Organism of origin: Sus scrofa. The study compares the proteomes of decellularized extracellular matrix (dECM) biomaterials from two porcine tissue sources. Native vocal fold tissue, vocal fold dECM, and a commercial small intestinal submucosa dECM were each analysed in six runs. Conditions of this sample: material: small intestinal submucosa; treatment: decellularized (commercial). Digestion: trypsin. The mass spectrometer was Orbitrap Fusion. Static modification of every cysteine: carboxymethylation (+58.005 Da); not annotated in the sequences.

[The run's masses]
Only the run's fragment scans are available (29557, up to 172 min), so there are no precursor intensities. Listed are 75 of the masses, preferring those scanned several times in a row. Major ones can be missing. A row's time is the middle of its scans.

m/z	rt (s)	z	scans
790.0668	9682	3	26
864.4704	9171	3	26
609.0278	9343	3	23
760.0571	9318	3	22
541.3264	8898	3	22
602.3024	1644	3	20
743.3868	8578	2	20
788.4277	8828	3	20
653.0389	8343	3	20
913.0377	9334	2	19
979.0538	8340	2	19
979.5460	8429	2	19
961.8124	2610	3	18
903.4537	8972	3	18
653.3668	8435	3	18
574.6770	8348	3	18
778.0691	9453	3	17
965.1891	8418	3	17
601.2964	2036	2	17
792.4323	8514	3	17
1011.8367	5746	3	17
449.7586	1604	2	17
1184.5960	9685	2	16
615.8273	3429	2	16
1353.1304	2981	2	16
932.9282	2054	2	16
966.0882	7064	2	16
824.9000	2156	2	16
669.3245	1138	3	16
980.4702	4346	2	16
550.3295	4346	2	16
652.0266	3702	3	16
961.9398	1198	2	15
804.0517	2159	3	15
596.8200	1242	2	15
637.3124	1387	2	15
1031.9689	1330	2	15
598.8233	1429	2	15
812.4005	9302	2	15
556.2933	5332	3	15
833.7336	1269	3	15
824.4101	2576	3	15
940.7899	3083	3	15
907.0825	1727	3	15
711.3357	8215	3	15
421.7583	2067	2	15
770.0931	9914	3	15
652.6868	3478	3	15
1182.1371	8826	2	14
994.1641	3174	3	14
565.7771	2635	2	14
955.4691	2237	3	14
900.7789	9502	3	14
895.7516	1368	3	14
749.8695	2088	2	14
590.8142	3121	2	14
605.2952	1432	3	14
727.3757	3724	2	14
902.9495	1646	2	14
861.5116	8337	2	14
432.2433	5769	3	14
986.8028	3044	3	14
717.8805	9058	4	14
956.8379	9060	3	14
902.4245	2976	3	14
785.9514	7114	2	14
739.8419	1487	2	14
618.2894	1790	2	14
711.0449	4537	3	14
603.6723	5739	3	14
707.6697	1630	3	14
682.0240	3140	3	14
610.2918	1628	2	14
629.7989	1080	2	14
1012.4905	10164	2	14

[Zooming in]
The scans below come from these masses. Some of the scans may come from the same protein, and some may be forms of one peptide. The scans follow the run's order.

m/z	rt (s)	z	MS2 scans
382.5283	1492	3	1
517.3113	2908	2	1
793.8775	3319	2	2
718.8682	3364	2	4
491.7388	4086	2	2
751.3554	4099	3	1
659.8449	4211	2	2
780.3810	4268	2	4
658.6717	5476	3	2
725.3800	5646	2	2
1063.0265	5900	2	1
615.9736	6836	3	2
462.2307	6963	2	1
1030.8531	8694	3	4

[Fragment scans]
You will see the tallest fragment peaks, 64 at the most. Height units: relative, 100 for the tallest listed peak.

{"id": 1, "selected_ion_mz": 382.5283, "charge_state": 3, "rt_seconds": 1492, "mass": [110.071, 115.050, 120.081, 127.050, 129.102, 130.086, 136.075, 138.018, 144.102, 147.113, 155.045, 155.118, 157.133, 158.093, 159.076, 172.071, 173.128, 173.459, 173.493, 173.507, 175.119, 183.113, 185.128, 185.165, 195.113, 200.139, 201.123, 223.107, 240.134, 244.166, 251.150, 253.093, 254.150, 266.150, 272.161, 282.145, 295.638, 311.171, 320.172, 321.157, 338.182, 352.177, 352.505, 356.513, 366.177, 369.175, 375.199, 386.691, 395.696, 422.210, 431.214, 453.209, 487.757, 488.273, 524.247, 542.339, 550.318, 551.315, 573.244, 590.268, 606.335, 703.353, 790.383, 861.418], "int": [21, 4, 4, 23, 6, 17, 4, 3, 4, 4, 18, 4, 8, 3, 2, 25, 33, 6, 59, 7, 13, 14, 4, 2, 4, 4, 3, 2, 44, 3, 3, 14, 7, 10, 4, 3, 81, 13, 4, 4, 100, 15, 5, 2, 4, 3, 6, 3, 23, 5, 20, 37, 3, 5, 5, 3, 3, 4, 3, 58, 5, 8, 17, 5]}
Potential peptides:
* GNLASIHDYR	confident, 99%
Protein: C-type lectin domain-containing protein (LOC110255185, I3LEF9)
Ions assigned: Imm-H = 110.07, Imm-Y = 136.08, b2-NH3 = 155.05, internal-LA-CO = 157.13, y1-NH3 = 158.09, internal-AS = 159.08, b2 = 172.07, internal-SI-CO = 173.13, y1 = 175.12, internal-SI-H2O = 183.11, internal-LA = 185.13, internal-SI = 201.12, internal-IH = 251.15, internal-HD = 253.09, internal-LAS-H2O = 254.15, internal-LAS = 272.16, y4(2+) = 295.64, y2-H2O = 320.17, y2-NH3 = 321.16, y2 = 338.18, y5(2+) = 352.18, internal-IHD = 366.18, y6-H2O(2+) = 386.69, y6(2+) = 395.70, y7-H2O(2+) = 422.21, y7(2+) = 431.21, y3 = 453.21, y8(2+) = 487.76, y4-NH3 = 573.24, y4 = 590.27, y5 = 703.35, y6 = 790.38, y7 = 861.42

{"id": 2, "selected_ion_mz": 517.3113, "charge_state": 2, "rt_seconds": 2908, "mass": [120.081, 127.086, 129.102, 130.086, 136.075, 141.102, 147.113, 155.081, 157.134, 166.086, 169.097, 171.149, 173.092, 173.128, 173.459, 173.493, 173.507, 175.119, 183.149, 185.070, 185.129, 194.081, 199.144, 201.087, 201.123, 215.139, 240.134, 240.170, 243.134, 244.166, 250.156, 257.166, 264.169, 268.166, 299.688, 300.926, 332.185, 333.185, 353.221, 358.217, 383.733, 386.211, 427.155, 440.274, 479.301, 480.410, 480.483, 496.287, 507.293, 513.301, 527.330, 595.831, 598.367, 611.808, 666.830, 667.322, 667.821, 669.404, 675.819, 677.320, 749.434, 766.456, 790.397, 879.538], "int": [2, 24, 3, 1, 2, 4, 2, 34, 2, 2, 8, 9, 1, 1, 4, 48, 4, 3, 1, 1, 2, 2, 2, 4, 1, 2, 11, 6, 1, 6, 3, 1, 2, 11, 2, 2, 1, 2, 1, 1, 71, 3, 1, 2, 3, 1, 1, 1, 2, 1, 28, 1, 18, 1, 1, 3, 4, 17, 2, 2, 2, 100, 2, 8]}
Potential peptides:
* GPLPAAPLAAR	confident, 99%
Protein: Reticulon (RTN4, A0A8D1UIZ3)
Ions assigned: a2 = 127.09, internal-PA-CO = 141.10, b2 = 155.08, internal-LA-CO = 157.13, internal-PA = 169.10, y1 = 175.12, internal-LA = 185.13, internal-PAA = 240.13, a3 = 240.17, b3-H2O = 250.16, y5(2+) = 264.17, b3 = 268.17, y6(2+) = 299.69, internal-LPAA = 353.22, y8(2+) = 383.73, y9(2+) = 440.27, a6 = 479.30, b6 = 507.29, y5 = 527.33, y6 = 598.37, y7 = 669.40, y8-NH3 = 749.43, y8 = 766.46, y9 = 879.54

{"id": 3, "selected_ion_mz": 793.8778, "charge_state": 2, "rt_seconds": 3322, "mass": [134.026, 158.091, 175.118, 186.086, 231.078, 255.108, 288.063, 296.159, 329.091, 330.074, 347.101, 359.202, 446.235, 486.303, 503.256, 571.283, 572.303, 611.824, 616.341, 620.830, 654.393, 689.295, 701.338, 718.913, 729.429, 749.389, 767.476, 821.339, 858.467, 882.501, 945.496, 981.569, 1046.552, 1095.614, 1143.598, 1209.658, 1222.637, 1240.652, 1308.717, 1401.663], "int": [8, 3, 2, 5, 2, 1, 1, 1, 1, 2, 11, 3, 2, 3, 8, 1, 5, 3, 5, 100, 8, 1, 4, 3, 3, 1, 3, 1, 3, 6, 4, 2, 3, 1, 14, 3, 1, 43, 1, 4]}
Potential peptides:
* NACPPTSELLGSPSR	confident, 99%
Protein: a variant or close relative of Glutathione peroxidase (A0A8D1MGB1)
Ions assigned: a2 = 158.09, y1 = 175.12, b2 = 186.09, internal-PPT = 296.16, b3-H2O = 329.09, b3-NH3 = 330.07, b3 = 347.10, y3 = 359.20, y4 = 446.24, y5 = 503.26, y11(2+) = 572.30, y12-H2O(2+) = 611.82, y6 = 616.34, y12(2+) = 620.83, y13(2+) = 701.34, y7 = 729.43, y8 = 858.47, y9 = 945.50, y10 = 1046.55, y11 = 1143.60, y12-H2O = 1222.64, y12 = 1240.65, y13 = 1401.66

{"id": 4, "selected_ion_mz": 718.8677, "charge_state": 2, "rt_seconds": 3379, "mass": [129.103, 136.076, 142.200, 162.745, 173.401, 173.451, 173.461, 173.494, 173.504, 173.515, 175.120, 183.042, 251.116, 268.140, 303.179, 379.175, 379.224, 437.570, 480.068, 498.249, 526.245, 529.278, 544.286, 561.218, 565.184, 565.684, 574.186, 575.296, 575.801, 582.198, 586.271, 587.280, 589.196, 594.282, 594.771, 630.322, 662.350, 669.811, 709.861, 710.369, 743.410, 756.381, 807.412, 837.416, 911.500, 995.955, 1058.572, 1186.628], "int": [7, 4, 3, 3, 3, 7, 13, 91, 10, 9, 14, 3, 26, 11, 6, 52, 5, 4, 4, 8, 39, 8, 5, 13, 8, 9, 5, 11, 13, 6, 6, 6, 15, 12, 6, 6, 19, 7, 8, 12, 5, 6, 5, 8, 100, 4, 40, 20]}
Potential peptides:
* (+42.01)-AHQFPALTPEQR	confident, 99%
Protein: Fructose-bisphosphate aldolase (ALDOB, A0A286ZZC9)
Ions assigned: y1 = 175.12, b2 = 251.12, y2 = 303.18, b3 = 379.18, a4 = 498.25, b4 = 526.25, y4 = 529.28, y5 = 630.32, y11(2+) = 662.35, precursor-H2O(2+) = 709.86, precursor-H2O(2+) 13C = 710.37, y6 = 743.41, b7 = 807.41, y8 = 911.50, y9 = 1058.57, y10 = 1186.63

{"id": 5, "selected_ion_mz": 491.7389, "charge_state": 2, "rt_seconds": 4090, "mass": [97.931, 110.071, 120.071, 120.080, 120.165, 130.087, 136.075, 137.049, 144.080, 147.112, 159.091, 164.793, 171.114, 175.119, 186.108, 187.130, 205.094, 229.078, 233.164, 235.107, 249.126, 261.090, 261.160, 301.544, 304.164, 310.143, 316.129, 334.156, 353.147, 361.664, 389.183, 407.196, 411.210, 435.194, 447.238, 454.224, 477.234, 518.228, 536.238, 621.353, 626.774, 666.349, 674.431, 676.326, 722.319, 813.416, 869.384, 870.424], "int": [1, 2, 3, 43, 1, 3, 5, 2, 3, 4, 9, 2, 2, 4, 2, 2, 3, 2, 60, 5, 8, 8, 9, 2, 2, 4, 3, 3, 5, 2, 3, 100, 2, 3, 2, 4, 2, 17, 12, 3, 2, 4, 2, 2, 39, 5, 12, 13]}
Potential peptides:
* LFWEPM(+31.99)K	probable, 90%
Protein: Glutathione peroxidase (A0A8D1MGB1)
Ions assigned: Imm-F = 120.08, y1-NH3 = 130.09, y1 = 147.11, Imm-W = 159.09, a2 = 233.16, internal-PM(+31.99) = 261.09, b2 = 261.16, y2 = 310.14, internal-WE = 316.13, internal-FW = 334.16, y5-NH3(2+) = 353.15, y5(2+) = 361.66, y3-H2O = 389.18, y3 = 407.20, y6(2+) = 435.19, b3 = 447.24, y4-H2O = 518.23, y4 = 536.24, y5 = 722.32, y6 = 869.38

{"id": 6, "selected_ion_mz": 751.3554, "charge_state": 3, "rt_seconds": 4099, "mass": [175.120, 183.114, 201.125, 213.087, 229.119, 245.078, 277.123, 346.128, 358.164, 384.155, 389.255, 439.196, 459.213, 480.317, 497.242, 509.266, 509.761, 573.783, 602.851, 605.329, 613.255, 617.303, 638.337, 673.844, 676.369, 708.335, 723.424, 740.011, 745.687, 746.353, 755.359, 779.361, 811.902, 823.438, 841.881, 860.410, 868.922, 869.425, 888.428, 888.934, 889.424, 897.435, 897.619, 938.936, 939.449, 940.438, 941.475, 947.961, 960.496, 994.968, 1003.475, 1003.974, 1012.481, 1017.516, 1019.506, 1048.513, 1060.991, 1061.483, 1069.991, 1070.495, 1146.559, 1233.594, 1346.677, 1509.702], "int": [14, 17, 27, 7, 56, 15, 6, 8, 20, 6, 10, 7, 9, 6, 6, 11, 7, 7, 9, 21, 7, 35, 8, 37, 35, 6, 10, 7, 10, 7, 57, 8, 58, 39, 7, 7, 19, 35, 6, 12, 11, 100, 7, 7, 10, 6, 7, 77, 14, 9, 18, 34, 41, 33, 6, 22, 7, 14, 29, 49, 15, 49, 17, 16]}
Potential peptides:
* LDETGNLM(+31.99)ISEGHFASETIR	probable, 90%
Protein: Spectrin alpha chain, non-erythrocytic 1 (SPTAN1, A0A8D1ZZX4)
Ions assigned: y1 = 175.12, a2 = 201.13, b2 = 229.12, internal-DE = 245.08, internal-LM(+31.99) = 277.12, internal-DET = 346.13, b3 = 358.16, y3 = 389.26, b4 = 459.21, y9(2+) = 509.27, y10(2+) = 573.78, y5 = 605.33, b6-NH3 = 613.26, y11(2+) = 617.30, y12(2+) = 673.84, y6 = 676.37, precursor-NH3(3+) = 745.69, y13-H2O(2+) = 746.35, y13(2+) = 755.36, y14(2+) = 811.90, y7 = 823.44, y15-NH3(2+) = 860.41, y15(2+) = 868.92, y15(2+) 13C = 869.43, y16-H2O(2+) = 888.43, y16-NH3(2+) = 888.93, y16(2+) = 897.44, y17-NH3(2+) = 939.45, y17(2+) = 947.96, y8 = 960.50, y18-H2O(2+) = 1003.48, y18-NH3(2+) = 1003.97, y18(2+) = 1012.48, y9 = 1017.52, y19-H2O(2+) = 1060.99, y19-NH3(2+) = 1061.48, y19(2+) = 1069.99, y19(2+) 13C = 1070.50, y10 = 1146.56, y11 = 1233.59, y12 = 1346.68, y13 = 1509.70

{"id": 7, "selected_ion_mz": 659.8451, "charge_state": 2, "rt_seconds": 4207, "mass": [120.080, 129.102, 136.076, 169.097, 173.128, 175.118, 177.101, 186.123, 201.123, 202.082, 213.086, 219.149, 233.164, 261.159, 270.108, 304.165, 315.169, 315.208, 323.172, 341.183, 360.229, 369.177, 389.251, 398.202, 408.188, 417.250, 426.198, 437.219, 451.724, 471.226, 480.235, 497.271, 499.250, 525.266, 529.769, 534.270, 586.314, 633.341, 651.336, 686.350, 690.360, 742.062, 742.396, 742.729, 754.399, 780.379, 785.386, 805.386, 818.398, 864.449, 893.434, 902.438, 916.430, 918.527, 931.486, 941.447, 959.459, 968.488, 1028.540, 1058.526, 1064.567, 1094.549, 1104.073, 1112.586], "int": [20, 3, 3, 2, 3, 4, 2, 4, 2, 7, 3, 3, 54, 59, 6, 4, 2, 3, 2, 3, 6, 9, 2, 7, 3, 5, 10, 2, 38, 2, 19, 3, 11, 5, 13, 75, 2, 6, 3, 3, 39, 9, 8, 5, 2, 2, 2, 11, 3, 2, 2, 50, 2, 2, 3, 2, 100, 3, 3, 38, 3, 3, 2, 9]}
Potential peptides:
* FLVGPDGVPVM(+31.99)R	probable, 90%
Protein: Glutathione peroxidase (A0A8D1MGB1)
Ions assigned: Imm-F = 120.08, y1 = 175.12, internal-PD = 213.09, a2 = 233.16, b2 = 261.16, internal-GPD = 270.11, b3 = 360.23, internal-VGPD = 369.18, a4 = 389.25, b4 = 417.25, y3 = 437.22, y8(2+) = 451.72, y9-H2O(2+) = 471.23, y9(2+) = 480.24, y10(2+) = 529.77, y4 = 534.27, y11(2+) = 586.31, y5 = 633.34, precursor-NH3(2+) = 651.34, b7 = 686.35, y6 = 690.36, y7 = 805.39, y8 = 902.44, y9-H2O = 941.45, y9 = 959.46, y10 = 1058.53

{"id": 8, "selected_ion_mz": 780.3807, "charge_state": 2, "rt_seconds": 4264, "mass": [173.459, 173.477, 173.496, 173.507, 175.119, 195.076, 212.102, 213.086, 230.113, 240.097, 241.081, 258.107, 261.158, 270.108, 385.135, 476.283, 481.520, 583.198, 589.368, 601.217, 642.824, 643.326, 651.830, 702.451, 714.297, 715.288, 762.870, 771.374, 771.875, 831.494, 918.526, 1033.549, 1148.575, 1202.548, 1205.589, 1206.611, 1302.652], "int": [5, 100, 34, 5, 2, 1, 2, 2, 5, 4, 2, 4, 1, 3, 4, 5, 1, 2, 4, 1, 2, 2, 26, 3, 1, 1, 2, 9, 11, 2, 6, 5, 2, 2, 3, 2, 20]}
Potential peptides:
* QEPGDN(+0.98)SEILSTLR	confident, 99%
Protein: Glutathione peroxidase (A0A8D1MGB1)
Ions assigned: y1 = 175.12, a2 = 230.11, b2-H2O = 240.10, b2-NH3 = 241.08, b2 = 258.11, internal-PGD = 270.11, internal-PGDN(+0.98) = 385.14, y4 = 476.28, y5 = 589.37, y12-H2O(2+) = 642.82, y12-H2O(2+) 13C = 643.33, y12(2+) = 651.83, y6 = 702.45, precursor-H2O(2+) = 771.37, precursor-NH3(2+) = 771.88, y7 = 831.49, y8 = 918.53, y9 = 1033.55, y10 = 1148.58, y11 = 1205.59, y12 = 1302.65

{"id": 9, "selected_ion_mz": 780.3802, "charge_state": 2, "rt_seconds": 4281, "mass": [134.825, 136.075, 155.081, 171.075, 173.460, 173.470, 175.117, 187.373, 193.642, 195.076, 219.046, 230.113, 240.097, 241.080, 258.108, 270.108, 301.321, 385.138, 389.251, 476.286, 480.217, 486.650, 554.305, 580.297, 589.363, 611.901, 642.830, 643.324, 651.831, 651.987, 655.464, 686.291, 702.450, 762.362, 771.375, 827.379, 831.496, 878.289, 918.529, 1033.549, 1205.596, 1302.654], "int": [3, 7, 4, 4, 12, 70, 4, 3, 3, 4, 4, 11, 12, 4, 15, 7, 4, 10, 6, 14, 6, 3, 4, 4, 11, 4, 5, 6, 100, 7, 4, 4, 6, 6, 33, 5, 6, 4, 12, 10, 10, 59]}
The same precursor as scan 8 and at about the same time. Recurring here: scan 8's y5, y6, y7, y8, y9, y11, y12 and y12(2+).
Potential peptides:
* QEPGDN(+0.98)SEILSTLR	confident, 99%
Protein: Glutathione peroxidase (A0A8D1MGB1)
Ions assigned: internal-PG = 155.08, y1 = 175.12, a2 = 230.11, b2-H2O = 240.10, b2-NH3 = 241.08, b2 = 258.11, internal-PGD = 270.11, internal-PGDN(+0.98) = 385.14, y3 = 389.25, y4 = 476.29, y5 = 589.36, y12-H2O(2+) = 642.83, y12-NH3(2+) = 643.32, y12(2+) = 651.83, y6 = 702.45, precursor-H2O(2+) = 771.38, y7 = 831.50, y8 = 918.53, y9 = 1033.55, y11 = 1205.60, y12 = 1302.65

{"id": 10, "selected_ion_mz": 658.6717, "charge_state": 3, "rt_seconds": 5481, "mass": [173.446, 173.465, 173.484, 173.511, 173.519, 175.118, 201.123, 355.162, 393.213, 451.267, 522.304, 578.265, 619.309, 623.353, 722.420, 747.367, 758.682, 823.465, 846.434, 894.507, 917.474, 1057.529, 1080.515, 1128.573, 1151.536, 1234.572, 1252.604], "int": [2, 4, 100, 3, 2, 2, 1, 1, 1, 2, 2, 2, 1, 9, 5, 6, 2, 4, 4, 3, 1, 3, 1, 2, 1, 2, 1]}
Potential peptides:
* KYTPEQVAM(+31.99)ATVTALYR	probable, 90%
Protein: Fructose-bisphosphate aldolase (ALDOB, A0A286ZZC9)
Ions assigned: y1 = 175.12, internal-PEQ = 355.16, b3 = 393.21, y3 = 451.27, y4 = 522.30, b5 = 619.31, y5 = 623.35, y6 = 722.42, b6 = 747.37, y7 = 823.47, b7 = 846.43, y8 = 894.51, b8 = 917.47, y9 = 1057.53, b9 = 1080.52, y10 = 1128.57, b10 = 1151.54, b11-H2O = 1234.57, b11 = 1252.60

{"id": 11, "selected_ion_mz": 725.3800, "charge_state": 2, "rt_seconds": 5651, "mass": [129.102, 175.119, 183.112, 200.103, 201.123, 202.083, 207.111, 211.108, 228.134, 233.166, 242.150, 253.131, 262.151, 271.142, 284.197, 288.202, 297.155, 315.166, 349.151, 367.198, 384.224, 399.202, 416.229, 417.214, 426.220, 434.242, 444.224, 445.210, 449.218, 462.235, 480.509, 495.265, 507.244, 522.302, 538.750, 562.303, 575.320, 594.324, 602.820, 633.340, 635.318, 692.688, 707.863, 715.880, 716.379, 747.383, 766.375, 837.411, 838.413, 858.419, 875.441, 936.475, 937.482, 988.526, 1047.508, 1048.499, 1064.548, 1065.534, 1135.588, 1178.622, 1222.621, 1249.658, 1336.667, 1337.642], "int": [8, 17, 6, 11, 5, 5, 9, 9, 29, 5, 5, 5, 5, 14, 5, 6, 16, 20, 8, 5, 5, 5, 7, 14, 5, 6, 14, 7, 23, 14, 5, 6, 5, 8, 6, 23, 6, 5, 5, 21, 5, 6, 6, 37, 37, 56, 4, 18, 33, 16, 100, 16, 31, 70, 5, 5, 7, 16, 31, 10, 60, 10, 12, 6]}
Potential peptides:
* INSFIQNAICLR	confident, 99%
Protein: C-type lectin domain-containing protein (LOC110255185, I3LEF9)
Ions assigned: y1 = 175.12, internal-NS = 202.08, b2-NH3 = 211.11, b2 = 228.13, internal-IQ = 242.15, y2 = 288.20, b3-H2O = 297.16, b3 = 315.17, internal-NSF = 349.15, a4 = 434.24, b4-H2O = 444.22, b4-NH3 = 445.21, y3 = 449.22, b4 = 462.24, y4 = 562.30, b5 = 575.32, y5 = 633.34, precursor-H2O(2+) = 716.38, y6 = 747.38, y7-NH3 = 858.42, y7 = 875.44, y8 = 988.53, y9 = 1135.59, y10 = 1222.62, y11 = 1336.67

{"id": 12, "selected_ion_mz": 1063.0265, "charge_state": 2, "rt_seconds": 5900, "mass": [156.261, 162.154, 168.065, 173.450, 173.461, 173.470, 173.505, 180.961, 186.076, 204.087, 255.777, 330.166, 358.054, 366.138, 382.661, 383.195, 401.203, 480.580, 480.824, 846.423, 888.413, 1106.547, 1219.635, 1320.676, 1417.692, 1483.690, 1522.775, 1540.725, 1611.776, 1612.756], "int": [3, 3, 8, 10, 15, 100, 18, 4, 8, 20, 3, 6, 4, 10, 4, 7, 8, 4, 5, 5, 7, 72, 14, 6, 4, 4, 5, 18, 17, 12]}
Potential peptides:
* ALSEIAGM(+31.99)TLPYDTLDQVR	possible, 40%
Protein: NADH-ubiquinone oxidoreductase 75 kDa subunit, mitochondrial (NDUFS1, A0A8D1AAL8), if the peptide is right
Ions assigned: internal-LSE = 330.17, b4-H2O = 383.20, b4 = 401.20, y7 = 846.42, b9-H2O = 888.41, y9 = 1106.55, y10 = 1219.64, y11 = 1320.68, y12 = 1483.69, y13 = 1540.73, y14 = 1611.78

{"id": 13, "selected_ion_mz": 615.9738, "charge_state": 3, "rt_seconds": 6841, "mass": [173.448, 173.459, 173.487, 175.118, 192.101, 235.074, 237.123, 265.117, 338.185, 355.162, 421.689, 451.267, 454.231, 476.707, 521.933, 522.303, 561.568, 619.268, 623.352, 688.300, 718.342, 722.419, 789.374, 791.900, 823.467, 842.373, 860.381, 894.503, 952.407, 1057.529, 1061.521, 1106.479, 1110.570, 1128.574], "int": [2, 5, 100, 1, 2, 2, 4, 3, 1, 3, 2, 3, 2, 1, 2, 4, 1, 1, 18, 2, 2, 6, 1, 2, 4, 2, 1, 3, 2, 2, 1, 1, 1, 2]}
Relative to scan 10, the neutral mass is about 128.09 Da lighter. Recurring here: that scan's y3, y4, y5, y6, y7, y8, y9 and y10. Shifted by that mass: that scan's b3 to 265.12 (b2 here), b6 to 619.27 (b5 here), b7 to 718.34 (b6 here), b8 to 789.37 (b7 here), b9 to 952.41 (b8 here).
Potential peptides:
* YTPEQVAM(+31.99)ATVTALYR	probable, 90%
Protein: Fructose-bisphosphate aldolase (ALDOB, A0A286ZZC9)
Ions assigned: y1 = 175.12, a2 = 237.12, b2 = 265.12, y2 = 338.19, internal-PEQ = 355.16, y3 = 451.27, internal-PEQV = 454.23, y4 = 522.30, b5 = 619.27, y5 = 623.35, internal-PEQVAM(+31.99) = 688.30, b6 = 718.34, y6 = 722.42, b7 = 789.37, y7 = 823.47, y8 = 894.50, b8 = 952.41, y9 = 1057.53, b10-H2O = 1106.48, y10-H2O = 1110.57, y10 = 1128.57

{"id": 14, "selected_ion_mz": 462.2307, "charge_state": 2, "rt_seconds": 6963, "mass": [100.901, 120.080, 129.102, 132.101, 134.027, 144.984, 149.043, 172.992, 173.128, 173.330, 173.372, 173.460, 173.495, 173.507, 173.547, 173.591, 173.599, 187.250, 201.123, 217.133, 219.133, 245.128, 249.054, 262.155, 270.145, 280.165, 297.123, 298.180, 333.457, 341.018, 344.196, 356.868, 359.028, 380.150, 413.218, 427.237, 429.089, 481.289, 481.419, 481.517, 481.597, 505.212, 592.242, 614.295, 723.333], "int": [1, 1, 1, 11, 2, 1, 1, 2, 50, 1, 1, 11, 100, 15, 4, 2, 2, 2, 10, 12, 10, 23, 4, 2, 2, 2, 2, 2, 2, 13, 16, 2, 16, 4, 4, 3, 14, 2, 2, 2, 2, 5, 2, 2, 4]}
Potential peptides:
* SLPFVCSI	confident, 98%
Protein: C-type lectin domain-containing protein (LOC110255185, I3LEF9)
Ions assigned: Imm-F = 120.08, y1 = 132.10, a2 = 173.13, b2 = 201.12, y2 = 219.13, b3-H2O = 280.17, b3 = 298.18, internal-PFV = 344.20, y3 = 380.15, b4-H2O = 427.24, internal-PFVC = 505.21, internal-PFVCS = 592.24, y6 = 723.33

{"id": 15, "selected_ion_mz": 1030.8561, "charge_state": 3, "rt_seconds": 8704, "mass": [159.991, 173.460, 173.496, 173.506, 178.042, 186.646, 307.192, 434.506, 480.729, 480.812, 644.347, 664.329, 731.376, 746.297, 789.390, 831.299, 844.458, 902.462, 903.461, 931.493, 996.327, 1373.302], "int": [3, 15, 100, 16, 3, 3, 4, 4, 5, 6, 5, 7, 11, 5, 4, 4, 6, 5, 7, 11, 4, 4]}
Potential peptides: unassigned

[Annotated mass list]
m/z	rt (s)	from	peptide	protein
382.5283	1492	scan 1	GNLASIHDYR	C-type lectin domain-containing protein (I3LEF9)
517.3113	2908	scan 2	GPLPAAPLAAR	RTN4
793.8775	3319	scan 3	NACPPTSELLGSPSR	a variant or close relative of Glutathione peroxidase (A0A8D1MGB1)
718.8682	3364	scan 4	(+42.01)-AHQFPALTPEQR	ALDOB
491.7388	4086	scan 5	LFWEPM(+31.99)K	Glutathione peroxidase (A0A8D1MGB1)
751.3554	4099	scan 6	LDETGNLM(+31.99)ISEGHFASETIR	SPTAN1
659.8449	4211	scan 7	FLVGPDGVPVM(+31.99)R	Glutathione peroxidase (A0A8D1MGB1)
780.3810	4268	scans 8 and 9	QEPGDN(+0.98)SEILSTLR	Glutathione peroxidase (A0A8D1MGB1)
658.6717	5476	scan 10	KYTPEQVAM(+31.99)ATVTALYR	ALDOB
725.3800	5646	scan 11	INSFIQNAICLR	C-type lectin domain-containing protein (I3LEF9)
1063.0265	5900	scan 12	ALSEIAGM(+31.99)TLPYDTLDQVR (only a guess)	NDUFS1, if the peptide is right
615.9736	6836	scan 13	YTPEQVAM(+31.99)ATVTALYR	ALDOB
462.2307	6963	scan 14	SLPFVCSI	C-type lectin domain-containing protein (I3LEF9)
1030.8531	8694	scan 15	not assigned	-

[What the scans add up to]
- Scans 1, 11 and 14: 3 peptides of C-type lectin domain-containing protein (LOC110255185, I3LEF9). These scans cover residues 161-182 and 245-252 of its 252 residues.
- Scans 3, 5, 7, 8 and 9: 4 peptides of Glutathione peroxidase (A0A8D1MGB1) or of its close relatives.
- Scans 4, 10 and 13: 3 peptides of Fructose-bisphosphate aldolase (ALDOB, A0A286ZZC9). These scans cover residues 2-13 and 243-259 of its 368 residues.